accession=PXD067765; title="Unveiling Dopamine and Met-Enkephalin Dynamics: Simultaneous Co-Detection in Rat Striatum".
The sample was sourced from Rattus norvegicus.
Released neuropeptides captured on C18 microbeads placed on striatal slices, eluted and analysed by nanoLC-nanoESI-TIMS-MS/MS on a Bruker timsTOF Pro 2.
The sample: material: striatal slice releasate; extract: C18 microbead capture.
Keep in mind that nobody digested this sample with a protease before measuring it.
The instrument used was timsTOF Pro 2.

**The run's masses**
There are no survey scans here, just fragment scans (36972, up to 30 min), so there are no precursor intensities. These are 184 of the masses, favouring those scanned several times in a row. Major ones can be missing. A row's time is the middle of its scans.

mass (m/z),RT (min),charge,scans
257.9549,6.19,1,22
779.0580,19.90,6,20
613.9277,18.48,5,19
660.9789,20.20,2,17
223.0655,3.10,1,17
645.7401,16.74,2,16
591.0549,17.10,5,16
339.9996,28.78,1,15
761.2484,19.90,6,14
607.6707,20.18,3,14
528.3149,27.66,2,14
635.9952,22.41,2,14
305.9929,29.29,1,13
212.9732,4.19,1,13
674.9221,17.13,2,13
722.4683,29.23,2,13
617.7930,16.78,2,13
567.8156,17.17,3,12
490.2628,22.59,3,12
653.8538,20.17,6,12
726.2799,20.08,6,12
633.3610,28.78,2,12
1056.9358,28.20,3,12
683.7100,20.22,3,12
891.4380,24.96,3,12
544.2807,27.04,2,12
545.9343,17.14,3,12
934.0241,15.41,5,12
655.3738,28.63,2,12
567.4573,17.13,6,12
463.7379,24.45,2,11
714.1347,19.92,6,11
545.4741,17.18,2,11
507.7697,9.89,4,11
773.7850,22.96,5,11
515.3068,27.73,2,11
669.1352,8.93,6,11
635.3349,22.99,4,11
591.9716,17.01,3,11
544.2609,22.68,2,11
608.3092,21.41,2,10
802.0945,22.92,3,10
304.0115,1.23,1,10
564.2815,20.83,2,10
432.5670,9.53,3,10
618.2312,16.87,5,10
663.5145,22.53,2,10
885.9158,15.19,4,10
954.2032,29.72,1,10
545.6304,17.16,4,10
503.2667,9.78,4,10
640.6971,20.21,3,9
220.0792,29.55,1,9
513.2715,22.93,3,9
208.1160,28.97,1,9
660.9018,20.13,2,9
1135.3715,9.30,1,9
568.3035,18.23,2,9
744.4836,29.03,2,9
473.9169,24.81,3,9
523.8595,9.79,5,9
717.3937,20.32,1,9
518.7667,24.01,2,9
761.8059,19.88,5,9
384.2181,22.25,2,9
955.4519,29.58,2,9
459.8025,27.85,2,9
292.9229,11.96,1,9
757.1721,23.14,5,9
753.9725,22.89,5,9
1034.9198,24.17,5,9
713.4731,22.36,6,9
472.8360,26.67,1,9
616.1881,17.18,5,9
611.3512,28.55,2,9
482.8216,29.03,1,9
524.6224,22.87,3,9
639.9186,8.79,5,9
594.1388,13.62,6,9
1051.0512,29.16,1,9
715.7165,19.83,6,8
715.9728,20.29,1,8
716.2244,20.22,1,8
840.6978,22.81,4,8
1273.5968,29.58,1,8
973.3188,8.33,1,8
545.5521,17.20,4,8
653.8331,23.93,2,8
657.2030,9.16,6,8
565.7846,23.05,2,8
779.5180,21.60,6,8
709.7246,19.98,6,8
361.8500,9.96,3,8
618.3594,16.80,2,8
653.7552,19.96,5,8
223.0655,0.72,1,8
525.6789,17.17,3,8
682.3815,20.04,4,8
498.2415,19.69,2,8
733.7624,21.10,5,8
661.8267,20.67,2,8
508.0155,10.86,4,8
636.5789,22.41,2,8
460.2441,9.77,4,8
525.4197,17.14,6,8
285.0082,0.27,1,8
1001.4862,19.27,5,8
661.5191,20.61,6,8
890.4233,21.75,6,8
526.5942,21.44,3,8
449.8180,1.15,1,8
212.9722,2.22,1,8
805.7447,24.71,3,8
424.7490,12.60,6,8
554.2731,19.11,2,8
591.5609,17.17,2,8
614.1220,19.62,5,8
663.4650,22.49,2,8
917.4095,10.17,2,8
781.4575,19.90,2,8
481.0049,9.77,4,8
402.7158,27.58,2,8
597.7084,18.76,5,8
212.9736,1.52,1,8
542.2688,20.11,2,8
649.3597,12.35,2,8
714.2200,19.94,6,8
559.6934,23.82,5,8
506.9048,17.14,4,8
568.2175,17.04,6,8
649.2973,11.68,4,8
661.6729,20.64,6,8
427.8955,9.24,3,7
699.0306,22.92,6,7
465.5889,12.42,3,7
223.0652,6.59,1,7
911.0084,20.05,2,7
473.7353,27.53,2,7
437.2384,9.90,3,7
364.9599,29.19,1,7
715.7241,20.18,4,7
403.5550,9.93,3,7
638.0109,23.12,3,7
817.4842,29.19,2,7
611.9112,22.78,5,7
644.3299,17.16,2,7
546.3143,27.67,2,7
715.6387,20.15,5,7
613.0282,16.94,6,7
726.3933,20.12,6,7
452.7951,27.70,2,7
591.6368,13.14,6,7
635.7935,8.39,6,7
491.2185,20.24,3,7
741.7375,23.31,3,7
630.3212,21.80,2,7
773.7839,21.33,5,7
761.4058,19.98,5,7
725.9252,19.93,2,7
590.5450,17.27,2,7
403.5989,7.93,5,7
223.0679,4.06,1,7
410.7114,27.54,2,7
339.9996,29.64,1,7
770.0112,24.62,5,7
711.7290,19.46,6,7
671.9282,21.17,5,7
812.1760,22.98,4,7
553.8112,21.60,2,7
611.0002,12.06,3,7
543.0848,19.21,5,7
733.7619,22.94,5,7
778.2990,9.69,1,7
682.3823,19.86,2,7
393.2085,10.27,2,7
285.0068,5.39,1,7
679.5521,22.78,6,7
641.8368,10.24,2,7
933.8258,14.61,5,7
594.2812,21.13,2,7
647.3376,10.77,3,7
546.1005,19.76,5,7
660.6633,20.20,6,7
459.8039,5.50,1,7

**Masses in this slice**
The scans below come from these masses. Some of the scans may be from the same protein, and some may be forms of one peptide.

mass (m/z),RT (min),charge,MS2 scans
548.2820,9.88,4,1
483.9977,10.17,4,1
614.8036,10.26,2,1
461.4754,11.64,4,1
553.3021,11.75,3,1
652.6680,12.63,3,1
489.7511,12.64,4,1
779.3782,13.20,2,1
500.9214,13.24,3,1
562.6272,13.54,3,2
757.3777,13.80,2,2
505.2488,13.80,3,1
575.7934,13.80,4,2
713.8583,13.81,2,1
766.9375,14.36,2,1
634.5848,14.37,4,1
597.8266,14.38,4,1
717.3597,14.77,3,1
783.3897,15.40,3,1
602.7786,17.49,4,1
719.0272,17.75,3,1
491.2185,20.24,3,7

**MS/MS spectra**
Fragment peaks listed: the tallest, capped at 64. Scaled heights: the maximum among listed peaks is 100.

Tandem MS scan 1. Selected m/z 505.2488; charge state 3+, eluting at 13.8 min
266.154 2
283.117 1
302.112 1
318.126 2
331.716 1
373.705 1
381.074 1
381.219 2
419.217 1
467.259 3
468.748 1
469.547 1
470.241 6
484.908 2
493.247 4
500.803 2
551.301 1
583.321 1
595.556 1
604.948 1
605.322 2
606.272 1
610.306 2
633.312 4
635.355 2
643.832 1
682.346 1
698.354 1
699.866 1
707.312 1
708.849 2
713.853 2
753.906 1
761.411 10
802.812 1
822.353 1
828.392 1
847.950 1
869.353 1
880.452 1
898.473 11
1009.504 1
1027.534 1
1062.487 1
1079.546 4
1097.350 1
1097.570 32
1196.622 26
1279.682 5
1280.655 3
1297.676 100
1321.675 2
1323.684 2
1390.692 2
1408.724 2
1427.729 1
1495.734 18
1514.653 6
Annotation: y11 1297.676, y9 1097.570, y10 1196.622, y7 898.473, y6 761.411, b5-H2O 470.241, y11-H2O 1279.682, y9-H2O 1079.546, y5 633.312, y11-NH3 1280.655, b12 1408.724, y12++ 713.853, y6++ 381.219, b12-H2O 1390.692, b3 318.126, y8-NH3 1009.504, y7-H2O 880.452
Interpretation: SETVAQHKEERLS - 99%
Protein: Reticulon-4 (Rtn4, Q9JK11)

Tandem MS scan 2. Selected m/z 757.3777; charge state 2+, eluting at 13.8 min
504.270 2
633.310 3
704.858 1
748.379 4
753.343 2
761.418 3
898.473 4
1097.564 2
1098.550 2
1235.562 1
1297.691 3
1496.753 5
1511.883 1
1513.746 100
The same neutral mass as scan 1, in a different charge state and at about the same time. The peaks in common include scan 1's y5, y6, y7, y9 and y11.
Annotation: p 1513.746, y7 898.473, p-H2O++ 748.379, y11 1297.691, y5 633.310, y6 761.418, y9 1097.564, y4 504.270, b7 753.343, y9 13C 1098.550, b12++ 704.858
Interpretation: SETVAQHKEERLS - 99%
Protein: Reticulon-4 (Rtn4, Q9JK11)

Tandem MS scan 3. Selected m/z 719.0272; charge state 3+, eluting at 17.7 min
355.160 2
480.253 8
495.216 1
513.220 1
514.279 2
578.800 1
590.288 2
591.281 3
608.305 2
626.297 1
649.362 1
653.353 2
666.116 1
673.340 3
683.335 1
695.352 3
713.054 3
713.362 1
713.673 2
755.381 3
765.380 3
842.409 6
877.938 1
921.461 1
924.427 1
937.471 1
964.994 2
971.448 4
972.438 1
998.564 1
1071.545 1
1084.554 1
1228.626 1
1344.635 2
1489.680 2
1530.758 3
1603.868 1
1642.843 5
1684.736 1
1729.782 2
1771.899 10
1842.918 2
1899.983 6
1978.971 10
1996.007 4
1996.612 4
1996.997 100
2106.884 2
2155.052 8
Annotation: y17 1996.997, y17-H2O 1978.971, y15 1771.899, p 2155.052, y4 480.253, y16 1899.983, y7 842.409, y14 1642.843, y8 971.448, y6 755.381, y5-NH3 591.281, y13++ 765.380, b14-NH3 1530.758, y18+++ 695.352, internal PQELGK 653.353, y5 608.305, internal PQE 355.160, y11 1344.635, b10 1071.545, b7 683.335, b5-H2O 495.216, y9 1084.554, b6 626.297, b5 513.220, p-NH3+++ 713.362, b16-H2O++ 877.938, y8 13C 972.438
Interpretation: ASPQELGKPYLESFQPNLH - 99%
Protein: Reticulon-4 (Rtn4, Q9JK11)

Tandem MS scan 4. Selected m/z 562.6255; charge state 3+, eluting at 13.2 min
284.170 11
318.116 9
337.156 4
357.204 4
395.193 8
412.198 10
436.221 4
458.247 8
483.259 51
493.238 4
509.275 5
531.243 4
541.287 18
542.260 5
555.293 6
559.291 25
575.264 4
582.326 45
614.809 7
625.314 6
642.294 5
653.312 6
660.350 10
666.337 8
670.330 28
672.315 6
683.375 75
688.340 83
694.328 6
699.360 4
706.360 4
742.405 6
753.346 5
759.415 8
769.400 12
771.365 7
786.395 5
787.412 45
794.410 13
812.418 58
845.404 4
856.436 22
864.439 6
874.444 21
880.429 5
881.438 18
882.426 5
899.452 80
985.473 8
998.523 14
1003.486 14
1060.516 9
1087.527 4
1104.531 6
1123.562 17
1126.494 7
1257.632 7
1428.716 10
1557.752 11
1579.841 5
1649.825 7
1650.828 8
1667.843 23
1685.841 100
Annotation: p 1685.841, b6 688.340, y8 899.452, y6 683.375, y7 812.418, y4 483.259, y5 582.326, b7 787.412, b6-H2O 670.330, b5 559.291, b8-H2O 856.436, b8 874.444, y8-H2O 881.438, b5-H2O 541.287, y9 998.523, b9 1003.486, y7-H2O 794.410, b7-H2O 769.400, y14 1557.752, y2 284.170, a6 660.350, y13 1428.716, y3-NH3 395.193, b9-H2O 985.473, a7 759.415, b4 458.247, y6-NH3 666.337, b12-NH3 1257.632, y11++ 614.809, b10 1104.531, y8-NH3 882.426, b9-H2O++ 493.238, y13-NH3++ 706.360, internal AQH 337.156, internal VAQH 436.221, b10-NH3 1087.527
Interpretation: KESLTEVSETVAQHK - 99%
Protein: Reticulon-4 (Rtn4, Q9JK11)

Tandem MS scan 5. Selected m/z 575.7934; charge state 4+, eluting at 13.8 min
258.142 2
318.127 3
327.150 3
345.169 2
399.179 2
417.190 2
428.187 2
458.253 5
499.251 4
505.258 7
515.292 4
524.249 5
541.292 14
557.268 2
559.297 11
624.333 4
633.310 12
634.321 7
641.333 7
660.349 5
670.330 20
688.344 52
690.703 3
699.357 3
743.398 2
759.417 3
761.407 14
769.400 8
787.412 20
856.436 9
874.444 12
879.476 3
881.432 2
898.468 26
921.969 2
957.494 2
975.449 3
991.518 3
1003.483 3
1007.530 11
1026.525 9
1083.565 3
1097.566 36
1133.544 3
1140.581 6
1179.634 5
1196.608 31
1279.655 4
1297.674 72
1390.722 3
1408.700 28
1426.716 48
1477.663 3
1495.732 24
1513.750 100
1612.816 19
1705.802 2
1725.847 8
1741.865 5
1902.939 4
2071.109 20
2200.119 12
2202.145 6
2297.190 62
Relative to scan 4, the neutral mass is about 614.29 Da heavier. The peaks in common include that scan's b4, b5, b6, b7, b8 and b9. Moved by the same mass: that scan's y2 to 898.468 (y7 here), y4 to 1097.566 (y9 here), y6 to 1297.674 (y11 here), y7 to 1426.716 (y12 here), y8 to 1513.750 (y13 here).
Annotation: y13 1513.750, y11 1297.674, b6 688.344, y12 1426.716, y9 1097.566, y12-H2O 1408.700, y7 898.468, y13-H2O 1495.732, b7 787.412, b6-H2O 670.330, y14 1612.816, b5-H2O 541.292, y6 761.407, y5 633.310, b8 874.444, b5 559.297, y8 1026.525, b8-H2O 856.436, b7-H2O 769.400, y5 13C 634.321, y13+++ 505.258, b4 458.253, y15 1741.865, a6 660.349, internal HKEE 524.249, y11-H2O 1279.655, b9 1003.483, a7 759.417, internal SET 318.127, b3 345.169, internal TEVS 417.190, y6-H2O 743.398, b2 258.142, y7-NH3 881.432
Interpretation: KESLTEVSETVAQHKEERLS - 99%
Protein: Reticulon-4 (Rtn4, Q9JK11)

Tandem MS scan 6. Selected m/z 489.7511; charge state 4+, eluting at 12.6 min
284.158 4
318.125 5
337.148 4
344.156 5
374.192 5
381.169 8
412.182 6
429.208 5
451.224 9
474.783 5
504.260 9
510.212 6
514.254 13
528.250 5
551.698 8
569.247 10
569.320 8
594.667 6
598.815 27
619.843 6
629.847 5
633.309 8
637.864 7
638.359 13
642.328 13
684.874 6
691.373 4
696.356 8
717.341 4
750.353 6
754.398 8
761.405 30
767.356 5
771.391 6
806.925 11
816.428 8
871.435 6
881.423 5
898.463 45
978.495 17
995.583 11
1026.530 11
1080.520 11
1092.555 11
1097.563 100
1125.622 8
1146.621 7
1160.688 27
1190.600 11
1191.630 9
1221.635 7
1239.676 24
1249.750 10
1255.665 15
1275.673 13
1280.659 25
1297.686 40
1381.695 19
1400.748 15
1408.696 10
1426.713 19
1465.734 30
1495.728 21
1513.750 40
Relative to scan 5, the neutral mass is about 344.17 Da lighter. Shared peaks include scan 5's y5, y6, y7, y8, y9, y11, y12 and y13.
Annotation: y9 1097.563, y7 898.463, y11 1297.686, y13 1513.750, y6 761.405, y10++ 598.815, y11-NH3 1280.659, y13-H2O 1495.728, y12 1426.713, p++ 978.495, y9-NH3 1080.520, y8 1026.530, y14++ 806.925, y12-H2O 1408.696, y4 504.260, y5 633.309, y15++ 871.435, internal SET 318.125, y7-NH3 881.423
Interpretation: LTEVSETVAQHKEERLS - 99%
Protein: Reticulon-4 (Rtn4, Q9JK11)

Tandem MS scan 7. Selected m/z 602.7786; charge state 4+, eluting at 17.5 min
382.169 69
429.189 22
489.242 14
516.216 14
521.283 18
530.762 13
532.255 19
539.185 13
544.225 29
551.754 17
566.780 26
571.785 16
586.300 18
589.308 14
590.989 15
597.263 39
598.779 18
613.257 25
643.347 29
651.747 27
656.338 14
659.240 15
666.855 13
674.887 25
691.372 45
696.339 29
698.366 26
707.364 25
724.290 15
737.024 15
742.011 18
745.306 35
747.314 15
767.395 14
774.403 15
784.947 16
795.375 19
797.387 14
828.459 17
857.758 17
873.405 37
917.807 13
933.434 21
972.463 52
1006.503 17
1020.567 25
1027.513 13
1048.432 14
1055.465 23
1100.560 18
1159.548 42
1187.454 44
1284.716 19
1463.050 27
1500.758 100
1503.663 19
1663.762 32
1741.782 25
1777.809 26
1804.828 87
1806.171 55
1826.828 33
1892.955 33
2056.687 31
Annotation: y13 1500.758, y3 382.169, y8 972.463, b7 745.306, b5 544.225, y12-H2O++ 698.366, y15 1777.809, b6-H2O 613.257, y12++ 707.364, y18-NH3++ 1055.465, y19+++ 742.011, y10++ 586.300, y9 1100.560, y17++ 1006.503, internal PDFSNY 724.290
Interpretation: PSPDFSNYSEIAKFEKSVPEH - 99%
Protein: Reticulon-4 (Rtn4, Q9JK11)

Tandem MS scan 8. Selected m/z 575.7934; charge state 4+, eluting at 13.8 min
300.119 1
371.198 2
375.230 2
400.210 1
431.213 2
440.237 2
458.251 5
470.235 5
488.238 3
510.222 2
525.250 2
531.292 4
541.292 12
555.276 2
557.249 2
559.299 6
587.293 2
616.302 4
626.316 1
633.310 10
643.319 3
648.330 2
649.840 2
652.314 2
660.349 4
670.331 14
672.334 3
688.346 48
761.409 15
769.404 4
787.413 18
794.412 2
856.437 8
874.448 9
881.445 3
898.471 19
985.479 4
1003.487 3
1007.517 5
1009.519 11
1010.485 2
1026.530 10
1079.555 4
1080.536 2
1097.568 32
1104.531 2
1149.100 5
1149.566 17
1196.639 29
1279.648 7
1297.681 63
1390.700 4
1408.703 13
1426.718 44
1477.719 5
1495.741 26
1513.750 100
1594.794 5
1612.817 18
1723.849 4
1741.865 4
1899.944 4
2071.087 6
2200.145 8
The same precursor as scan 5 and at about the same time. The peaks in common include that scan's y7, y8, y9, y11, y12, y13, y14 and y15.
Annotation: y13 1513.750, y11 1297.681, b6 688.346, y12 1426.718, y9 1097.568, y10 1196.639, y13-H2O 1495.741, y7 898.471, y14 1612.817, b7 787.413, y6 761.409, b6-H2O 670.331, y12-H2O 1408.703, b5-H2O 541.292, y8-NH3 1009.519, y8 1026.530, y5 633.310, b8 874.448, b8-H2O 856.437, y11-H2O 1279.648, b5 559.299, b4 458.251, y14-H2O 1594.794, a6 660.349, b7-H2O 769.404, y15 1741.865, y15-H2O 1723.849, y9-H2O 1079.555, y5-NH3 616.302, b9-H2O 985.479, y7-NH3 881.445, b9 1003.487, b4-H2O 440.237, y9-NH3 1080.536, y3 375.230, internal ESLT 431.213, b10 1104.531, internal TVAQ 400.210
Interpretation: KESLTEVSETVAQHKEERLS - 99%
Protein: Reticulon-4 (Rtn4, Q9JK11)

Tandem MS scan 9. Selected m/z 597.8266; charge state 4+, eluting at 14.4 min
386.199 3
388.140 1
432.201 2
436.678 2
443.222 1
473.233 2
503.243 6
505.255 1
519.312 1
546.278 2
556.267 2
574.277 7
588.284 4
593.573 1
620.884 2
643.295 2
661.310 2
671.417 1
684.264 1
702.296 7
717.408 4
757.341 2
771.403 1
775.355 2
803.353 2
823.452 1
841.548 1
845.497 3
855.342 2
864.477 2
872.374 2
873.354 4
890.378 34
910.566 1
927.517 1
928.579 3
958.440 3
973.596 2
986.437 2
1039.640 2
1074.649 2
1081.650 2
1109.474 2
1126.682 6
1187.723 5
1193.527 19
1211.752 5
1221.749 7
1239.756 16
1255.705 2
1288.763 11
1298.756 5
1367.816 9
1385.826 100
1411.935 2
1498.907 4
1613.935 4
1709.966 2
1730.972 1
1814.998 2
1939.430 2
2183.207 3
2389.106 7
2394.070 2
Annotation: y12 1385.826, b9 890.378, y11 1288.763, y12-H2O 1367.816, b6 574.277, b5 503.243, y10 1187.723, b9-NH3 873.354, y14 1613.935, y13 1498.907, y6 717.408, y7 845.497, internal KDAA 386.199, b7 661.310, y8 973.596, b6-H2O 556.267, y9 1074.649, b4 432.201, y15-H2O 1709.966, b7-H2O 643.295, b10-NH3 986.437, b8 775.355, b8-H2O 757.341, b9-H2O 872.374, y16 1814.998, a6 546.278, internal ASND 388.140, p-NH3++++ 593.573
Interpretation: STKDAASNDIPTLTKKEKISLQ - 99%
Protein: Reticulon-4 (Rtn4, Q9JK11)

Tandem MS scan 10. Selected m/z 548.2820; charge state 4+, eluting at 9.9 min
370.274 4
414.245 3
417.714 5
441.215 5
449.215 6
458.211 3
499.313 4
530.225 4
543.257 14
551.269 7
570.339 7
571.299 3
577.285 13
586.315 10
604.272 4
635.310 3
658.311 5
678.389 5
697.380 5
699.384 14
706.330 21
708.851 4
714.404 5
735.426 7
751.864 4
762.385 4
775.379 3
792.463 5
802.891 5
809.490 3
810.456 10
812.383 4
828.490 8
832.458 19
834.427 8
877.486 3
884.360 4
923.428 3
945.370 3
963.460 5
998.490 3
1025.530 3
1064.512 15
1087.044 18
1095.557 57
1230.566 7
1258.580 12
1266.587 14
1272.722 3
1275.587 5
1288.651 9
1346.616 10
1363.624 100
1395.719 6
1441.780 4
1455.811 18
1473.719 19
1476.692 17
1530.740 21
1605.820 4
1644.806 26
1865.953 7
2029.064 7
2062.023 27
Annotation: y12 1363.624, p++ 1095.557, y18 2062.023, y6 706.330, y13 1476.692, y9 1064.512, y11 1266.587, y5 577.285, y12-NH3 1346.616, b5 586.315, b7-NH3 810.456, y7 834.427, b6-NH3 697.380, y8 963.460, y7++ 417.714, y14++ 802.891, b6 714.404, internal EKKL 499.313, internal KKL 370.274, b7++ 414.245, b4 458.211, b7-H2O 809.490
Interpretation: KEAEKKLPSDTEKEDRSLS - 99%
Protein: Reticulon-4 (Rtn4, Q9JK11)
Likely also present: KGPGPGGPGGAGGARGGAGGGP (3+), giving b10 762.385, b17 1288.651, b20 1473.719, b21 1530.740

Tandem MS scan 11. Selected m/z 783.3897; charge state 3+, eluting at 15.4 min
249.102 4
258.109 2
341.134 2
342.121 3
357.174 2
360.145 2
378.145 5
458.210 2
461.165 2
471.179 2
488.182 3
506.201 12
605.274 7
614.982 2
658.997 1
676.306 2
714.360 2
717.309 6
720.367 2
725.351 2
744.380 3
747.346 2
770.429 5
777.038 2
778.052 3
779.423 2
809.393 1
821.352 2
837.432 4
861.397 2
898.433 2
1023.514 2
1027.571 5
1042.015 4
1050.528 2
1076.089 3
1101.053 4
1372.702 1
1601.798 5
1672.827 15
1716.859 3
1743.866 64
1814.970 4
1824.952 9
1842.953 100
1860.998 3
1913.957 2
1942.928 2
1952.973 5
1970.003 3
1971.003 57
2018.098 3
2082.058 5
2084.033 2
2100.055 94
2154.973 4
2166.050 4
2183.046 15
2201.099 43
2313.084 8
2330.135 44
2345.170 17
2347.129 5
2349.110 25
Annotation: b18 1842.953, b20 2100.055, b17 1743.866, b19 1971.003, b21 2201.099, b21-H2O 2183.046, b16 1672.827, y4 506.201, b18-H2O 1824.952, y5 605.274, y3 378.145, b15 1601.798, b10 1027.571, b8 770.429, b19-H2O 1952.973, b20-H2O 2082.058, y2 249.102, b20-NH3++ 1042.015, a18 1814.970, b21++ 1101.053, b14++ 744.380, y4-H2O 488.182, internal QE 258.109, y6 676.306, y3-H2O 360.145, internal VQE 357.174, y7 747.346, b20++ 1050.528, y8 861.397
Interpretation: ALGTKEGIKEPESFNAAVQETE - 90%
Protein: Reticulon-4 (Rtn4, Q9JK11)

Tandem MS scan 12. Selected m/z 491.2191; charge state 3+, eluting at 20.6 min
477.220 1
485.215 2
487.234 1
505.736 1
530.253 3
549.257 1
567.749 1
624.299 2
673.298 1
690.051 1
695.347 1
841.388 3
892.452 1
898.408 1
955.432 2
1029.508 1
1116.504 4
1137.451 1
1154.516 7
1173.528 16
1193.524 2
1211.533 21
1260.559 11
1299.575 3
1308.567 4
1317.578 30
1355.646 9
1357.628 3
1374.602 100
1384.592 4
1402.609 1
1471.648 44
Annotation: y15 1374.602, p 1471.648, y14 1317.578, y12 1173.528, y13 1260.559, y11 1116.504, y7-NH3 841.388, y14-H2O 1299.575, y10++ 530.253, y9-NH3 955.432, p-H2O+++ 485.215, b14++ 567.749, y8-NH3 898.408, y6 695.347
Interpretation: PGGSGGSGGYGGRSRY - 99%
Protein: Heterogeneous nuclear ribonucleoproteins A2/B1 (Hnrnpa2b1, A7VJC2)

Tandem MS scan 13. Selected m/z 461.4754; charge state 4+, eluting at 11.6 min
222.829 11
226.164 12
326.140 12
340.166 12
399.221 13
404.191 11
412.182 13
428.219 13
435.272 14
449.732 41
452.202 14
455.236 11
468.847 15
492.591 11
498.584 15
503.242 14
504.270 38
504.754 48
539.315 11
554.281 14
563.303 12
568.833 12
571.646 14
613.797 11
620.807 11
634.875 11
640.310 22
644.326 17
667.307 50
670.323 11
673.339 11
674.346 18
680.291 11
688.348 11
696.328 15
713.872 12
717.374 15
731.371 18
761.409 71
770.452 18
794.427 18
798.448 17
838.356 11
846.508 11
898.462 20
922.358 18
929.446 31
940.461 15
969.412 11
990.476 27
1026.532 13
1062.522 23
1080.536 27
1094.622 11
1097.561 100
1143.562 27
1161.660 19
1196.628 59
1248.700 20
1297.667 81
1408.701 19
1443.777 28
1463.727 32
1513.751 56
Compared with scan 6, this peptide measures about 113.10 Da lighter. The peaks in common include scan 6's y4, y6, y7, y8, y9, y11 and y13.
Annotation: y9 1097.561, y11 1297.667, y6 761.409, y10 1196.628, y13 1513.751, y8-H2O++ 504.754, y7++ 449.732, y4 504.270, y9-NH3 1080.536, y7 898.462, y12-H2O 1408.701, y8 1026.532, y12++ 713.872, b12++ 670.323, b11+++ 404.191
Interpretation: TEVSETVAQHKEERLS - 99%
Protein: Reticulon-4 (Rtn4, Q9JK11)

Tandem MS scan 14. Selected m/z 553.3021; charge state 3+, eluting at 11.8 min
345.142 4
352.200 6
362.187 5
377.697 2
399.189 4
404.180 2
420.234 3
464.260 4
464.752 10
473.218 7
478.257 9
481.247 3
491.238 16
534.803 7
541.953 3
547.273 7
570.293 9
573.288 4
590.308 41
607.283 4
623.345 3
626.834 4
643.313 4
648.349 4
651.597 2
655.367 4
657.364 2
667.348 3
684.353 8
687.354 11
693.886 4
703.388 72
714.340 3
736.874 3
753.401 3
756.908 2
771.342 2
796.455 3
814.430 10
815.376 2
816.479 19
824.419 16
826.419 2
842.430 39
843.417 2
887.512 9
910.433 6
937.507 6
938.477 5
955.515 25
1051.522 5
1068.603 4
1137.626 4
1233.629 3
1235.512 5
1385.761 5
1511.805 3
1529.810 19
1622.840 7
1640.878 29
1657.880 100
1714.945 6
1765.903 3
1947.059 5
Annotation: p 1657.880, y6 703.388, y5 590.308, b9 842.430, b10 955.515, y7 816.479, y15 1529.810, b9-H2O 824.419, y4 491.238, a9 814.430, b10++ 478.257, y8 887.512, b7 684.353, y4-H2O 473.218, b11++ 534.803, b10-H2O 937.507, y6++ 352.200, y13 1385.761, b10-NH3 938.477, y5-NH3 573.288, b11 1068.603, internal ENT 345.142, y14++ 736.874, b15 1511.805, b8-H2O 753.401, b7-NH3 667.348, b8-NH3++ 377.697, y15-NH3++ 756.908
Interpretation: KGSPKGESAILVENTK - 99%
Protein: Reticulon-4 (Rtn4, Q9JK11)

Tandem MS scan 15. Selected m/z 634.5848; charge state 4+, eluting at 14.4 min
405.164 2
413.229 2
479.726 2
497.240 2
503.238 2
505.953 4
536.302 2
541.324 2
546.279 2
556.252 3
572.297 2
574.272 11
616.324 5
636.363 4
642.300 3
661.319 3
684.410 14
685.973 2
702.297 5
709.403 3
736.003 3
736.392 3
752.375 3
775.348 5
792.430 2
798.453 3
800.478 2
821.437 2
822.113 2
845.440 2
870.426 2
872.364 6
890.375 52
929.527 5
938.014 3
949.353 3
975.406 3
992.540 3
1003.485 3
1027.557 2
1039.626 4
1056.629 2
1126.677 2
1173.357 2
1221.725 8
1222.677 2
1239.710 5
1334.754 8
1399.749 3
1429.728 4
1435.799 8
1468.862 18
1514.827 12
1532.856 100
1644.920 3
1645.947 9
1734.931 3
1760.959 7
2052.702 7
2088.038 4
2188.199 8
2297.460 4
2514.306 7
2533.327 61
Against scan 9, the neutral mass is about 147.03 Da heavier. Recurring here: that scan's b5, b6, b7, b8 and b9. Moved by the same mass: scan 9's y7 to 992.540 (y8 here), y10 to 1334.754 (y11 here), y11 to 1435.799 (y12 here), y12 to 1532.856 (y13 here), y13 to 1645.947 (y14 here).
Annotation: y13 1532.856, b9 890.375, y13-CH4SO 1468.862, y13-H2O 1514.827, b6 574.272, y14 1645.947, y11 1334.754, y12 1435.799, y15 1760.959, b9-H2O 872.364, b8 775.348, y12-H2O++ 709.403, b6-H2O 556.252, b7 661.319, y8 992.540, y16++ 938.014, b10 1003.485, internal PTLTK 541.324, b5 503.238, internal PTLT 413.229, a6 546.279, y9-CH4SO 1056.629
Interpretation: STKDAASNDIPTLTKKEKISLQM[Oxidation] - 90%
Protein: Reticulon-4 (Rtn4, Q9JK11)

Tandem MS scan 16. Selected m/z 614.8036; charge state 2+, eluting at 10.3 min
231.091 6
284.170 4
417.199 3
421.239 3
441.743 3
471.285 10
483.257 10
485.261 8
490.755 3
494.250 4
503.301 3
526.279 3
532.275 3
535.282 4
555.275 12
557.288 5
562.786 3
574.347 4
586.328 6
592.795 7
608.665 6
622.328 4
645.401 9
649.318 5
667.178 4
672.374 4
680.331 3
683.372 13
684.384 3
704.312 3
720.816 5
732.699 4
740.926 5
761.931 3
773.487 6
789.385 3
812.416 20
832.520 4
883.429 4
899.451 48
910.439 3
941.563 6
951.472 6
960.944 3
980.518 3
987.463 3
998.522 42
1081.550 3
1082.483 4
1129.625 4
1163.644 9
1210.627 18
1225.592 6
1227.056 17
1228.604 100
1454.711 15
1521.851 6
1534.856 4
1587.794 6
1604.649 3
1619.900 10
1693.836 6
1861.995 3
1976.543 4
Compared with scan 4, this peptide measures about 457.26 Da lighter. Shared peaks include that scan's y2, y4, y6, y7, y8 and y9.
Annotation: p 1228.604, y8 899.451, y9 998.522, y7 812.416, y6 683.372, y10-H2O++ 555.275, y4 483.257, b2 231.091, y2 284.170, b10 1082.483, y6 13C 684.384, b4 417.199, y9-H2O++ 490.755, y9-H2O 980.518
Interpretation: TEVSETVAQHK - 98%
Protein: Reticulon-4 (Rtn4, Q9JK11)

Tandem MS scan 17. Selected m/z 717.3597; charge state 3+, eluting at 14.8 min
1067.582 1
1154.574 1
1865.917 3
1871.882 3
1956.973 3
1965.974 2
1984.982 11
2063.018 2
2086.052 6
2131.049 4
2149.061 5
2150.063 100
Annotation: p 2150.063, b18 1984.982, a18 1956.973, b17 1871.882, y18 2063.018, y17 1965.974, b11 1154.574, b10 1067.582
Interpretation: SPVGKEDRVVSPEKTM[Oxidation]DIF - 90%
Protein: Reticulon-4 (Rtn4, Q9JK11)

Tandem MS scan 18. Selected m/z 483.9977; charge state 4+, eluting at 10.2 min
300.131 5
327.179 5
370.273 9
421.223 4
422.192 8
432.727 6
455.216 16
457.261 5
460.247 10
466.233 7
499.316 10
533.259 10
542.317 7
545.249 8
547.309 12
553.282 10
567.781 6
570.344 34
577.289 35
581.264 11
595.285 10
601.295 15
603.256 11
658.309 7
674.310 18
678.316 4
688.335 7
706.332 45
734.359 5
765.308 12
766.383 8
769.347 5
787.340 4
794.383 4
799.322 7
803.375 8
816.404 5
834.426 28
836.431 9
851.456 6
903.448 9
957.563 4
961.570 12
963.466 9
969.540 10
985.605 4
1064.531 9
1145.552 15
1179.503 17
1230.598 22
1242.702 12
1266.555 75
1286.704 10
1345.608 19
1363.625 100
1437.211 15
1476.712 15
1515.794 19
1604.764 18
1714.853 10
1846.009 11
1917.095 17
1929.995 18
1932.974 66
Compared with scan 10, this peptide measures about 257.14 Da lighter. Recurring here: that scan's y5, y6, y7, y8, y9, y12 and y13. Shifted by that mass: that scan's b6 to 457.261 (b4 here).
Annotation: y12 1363.625, y11 1266.555, p 1932.974, y6 706.332, y5 577.289, b5 570.344, y7 834.426, y12-H2O 1345.608, y14 1604.764, y10 1179.503, y12+++ 455.216, y13 1476.712, y10-H2O++ 581.264, b15 1714.853, internal EKKL 499.316, internal KKL 370.273, y9 1064.531, y8 963.466, y16++++ 466.233, y6-H2O 688.335, internal PSDTEK 658.309, b8-H2O 851.456, b4 457.261, y7-H2O 816.404, y14-NH3++ 794.383
Interpretation: AEKKLPSDTEKEDRSLS - 99%
Protein: Reticulon-4 (Rtn4, Q9JK11)

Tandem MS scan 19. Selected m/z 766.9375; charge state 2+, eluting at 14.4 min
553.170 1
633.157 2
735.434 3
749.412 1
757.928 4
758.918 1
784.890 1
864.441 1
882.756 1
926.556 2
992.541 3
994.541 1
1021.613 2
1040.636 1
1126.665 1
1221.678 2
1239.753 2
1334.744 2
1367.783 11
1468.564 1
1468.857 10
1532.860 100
Annotation: p 1532.860, b12 1367.783, p-H2O++ 757.928, y8 992.541, b9-H2O 1021.613, y11 1334.744, y10 1221.678, b11 1239.753, b8 926.556, b10 1126.665, y7 864.441
Interpretation: PTLTKKEKISLQM[Oxidation] - 99%
Protein: Reticulon-4 (Rtn4, Q9JK11)

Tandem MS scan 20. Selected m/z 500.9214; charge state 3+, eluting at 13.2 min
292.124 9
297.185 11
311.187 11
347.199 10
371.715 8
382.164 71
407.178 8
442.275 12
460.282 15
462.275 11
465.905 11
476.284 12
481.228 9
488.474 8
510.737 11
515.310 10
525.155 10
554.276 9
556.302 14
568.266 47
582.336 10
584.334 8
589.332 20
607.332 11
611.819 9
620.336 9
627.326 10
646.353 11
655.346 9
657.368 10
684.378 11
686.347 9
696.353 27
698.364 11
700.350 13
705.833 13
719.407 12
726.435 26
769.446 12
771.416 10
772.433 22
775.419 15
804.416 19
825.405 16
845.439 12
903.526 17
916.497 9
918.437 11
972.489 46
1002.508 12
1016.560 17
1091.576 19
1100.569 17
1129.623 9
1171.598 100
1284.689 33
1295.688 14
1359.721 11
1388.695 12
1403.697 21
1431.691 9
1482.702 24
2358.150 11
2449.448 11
Annotation: y10 1171.598, y3 382.164, y5 568.266, y8 972.489, y11 1284.689, y6 696.353, y9 1100.569, y7 825.405, internal IAKF 460.282, b9-H2O 1002.508, y12-H2O++ 698.364, internal AKF 347.199, y4 481.228, b8-NH3 916.497
Interpretation: SEIAKFEKSVPEH - 99%
Protein: Reticulon-4 (Rtn4, Q9JK11)

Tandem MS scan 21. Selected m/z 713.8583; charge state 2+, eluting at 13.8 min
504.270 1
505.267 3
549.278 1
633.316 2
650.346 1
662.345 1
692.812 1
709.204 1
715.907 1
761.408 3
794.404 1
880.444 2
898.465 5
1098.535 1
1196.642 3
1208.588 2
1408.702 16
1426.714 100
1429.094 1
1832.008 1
Relative to scan 1, this peptide measures about 87.02 Da lighter. The peaks in common include scan 1's y5, y6, y7 and y10.
Annotation: p 1426.714, y7 898.465, y6 761.408, y10 1196.642, b10 1208.588, y7-H2O 880.444, y5 633.316, y9++ 549.278, y4 504.270, b7 794.404
Interpretation: ETVAQHKEERLS - 99%
Protein: Reticulon-4 (Rtn4, Q9JK11)

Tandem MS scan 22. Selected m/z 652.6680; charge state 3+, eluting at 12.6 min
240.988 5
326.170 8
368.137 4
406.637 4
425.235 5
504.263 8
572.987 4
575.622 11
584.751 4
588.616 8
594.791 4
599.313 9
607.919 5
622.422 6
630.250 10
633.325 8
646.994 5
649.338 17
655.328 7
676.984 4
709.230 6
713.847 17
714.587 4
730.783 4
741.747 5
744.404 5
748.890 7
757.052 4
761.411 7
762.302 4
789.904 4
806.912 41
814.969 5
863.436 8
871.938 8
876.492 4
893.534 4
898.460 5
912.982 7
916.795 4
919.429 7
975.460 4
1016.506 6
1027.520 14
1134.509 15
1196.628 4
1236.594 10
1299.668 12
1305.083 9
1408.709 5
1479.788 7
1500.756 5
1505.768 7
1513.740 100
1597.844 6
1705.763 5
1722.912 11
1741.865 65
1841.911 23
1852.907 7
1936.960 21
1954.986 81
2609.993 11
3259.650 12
The same neutral mass as scan 6, in a different charge state and at about the same time. Recurring here: scan 6's y4, y6, y7, y13 and y14++.
Annotation: y13 1513.740, y15 1741.865, y14++ 806.912, y12++ 713.847, y11++ 649.338, b3-H2O 326.170, y5 633.325, y4 504.263, y6 761.411, y12-H2O 1408.709, p-NH3+++ 646.994, y7 898.460, b4-H2O 425.235, y6-NH3 744.404, y10 1196.628
Interpretation: LTEVSETVAQHKEERLS - 99%
Protein: Reticulon-4 (Rtn4, Q9JK11)

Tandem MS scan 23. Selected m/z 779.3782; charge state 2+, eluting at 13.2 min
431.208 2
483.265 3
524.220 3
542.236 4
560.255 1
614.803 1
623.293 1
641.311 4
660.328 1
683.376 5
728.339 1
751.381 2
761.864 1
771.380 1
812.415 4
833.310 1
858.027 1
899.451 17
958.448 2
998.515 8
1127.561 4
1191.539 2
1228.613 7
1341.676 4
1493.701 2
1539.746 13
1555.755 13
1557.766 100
Relative to scan 4, this peptide measures about 128.11 Da lighter. Recurring here: that scan's y4, y6, y7, y8, y9 and y11++.
Annotation: p 1557.766, y8 899.451, y9 998.515, y11 1228.613, y6 683.376, y10 1127.561, y7 812.415, b6-H2O 641.311, b5-H2O 542.236, y12 1341.676, y4 483.265, b9-H2O 958.448, b4 431.208, y11++ 614.803, b7-H2O 728.339, b5 560.255
Interpretation: ESLTEVSETVAQHK - 99%
Protein: Reticulon-4 (Rtn4, Q9JK11)

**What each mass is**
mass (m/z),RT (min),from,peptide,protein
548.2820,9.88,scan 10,KEAEKKLPSDTEKEDRSLS,Rtn4
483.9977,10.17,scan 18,AEKKLPSDTEKEDRSLS,Rtn4
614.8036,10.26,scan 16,TEVSETVAQHK,Rtn4
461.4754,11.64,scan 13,TEVSETVAQHKEERLS,Rtn4
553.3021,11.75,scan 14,KGSPKGESAILVENTK,Rtn4
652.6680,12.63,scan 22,LTEVSETVAQHKEERLS,Rtn4
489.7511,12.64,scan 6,LTEVSETVAQHKEERLS,Rtn4
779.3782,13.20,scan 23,ESLTEVSETVAQHK,Rtn4
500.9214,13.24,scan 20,SEIAKFEKSVPEH,Rtn4
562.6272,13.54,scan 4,KESLTEVSETVAQHK,Rtn4
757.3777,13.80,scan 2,SETVAQHKEERLS,Rtn4
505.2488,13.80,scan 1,SETVAQHKEERLS,Rtn4
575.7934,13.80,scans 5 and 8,KESLTEVSETVAQHKEERLS,Rtn4
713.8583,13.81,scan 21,ETVAQHKEERLS,Rtn4
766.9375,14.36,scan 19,PTLTKKEKISLQM[Oxidation],Rtn4
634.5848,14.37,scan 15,STKDAASNDIPTLTKKEKISLQM[Oxidation],Rtn4
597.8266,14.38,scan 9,STKDAASNDIPTLTKKEKISLQ,Rtn4
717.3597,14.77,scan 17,SPVGKEDRVVSPEKTM[Oxidation]DIF,Rtn4
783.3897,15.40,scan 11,ALGTKEGIKEPESFNAAVQETE,Rtn4
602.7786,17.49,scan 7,PSPDFSNYSEIAKFEKSVPEH,Rtn4
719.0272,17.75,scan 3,ASPQELGKPYLESFQPNLH,Rtn4
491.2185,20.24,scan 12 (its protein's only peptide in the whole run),PGGSGGSGGYGGRSRY,Hnrnpa2b1 (rests on one peptide)

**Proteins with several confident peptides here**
- Scans 1, 2, 3, 4, 5, 6, 7, 8, 9, 10, 11, 13, 14, 15, 16, 17, 18, 19, 20, 21, 22 and 23: 19 peptides of Reticulon-4 (Rtn4, Q9JK11). These scans cover residues 293-308, 333-351, 647-668, 688-708, 745-806 and 946-964 of its 1163 residues.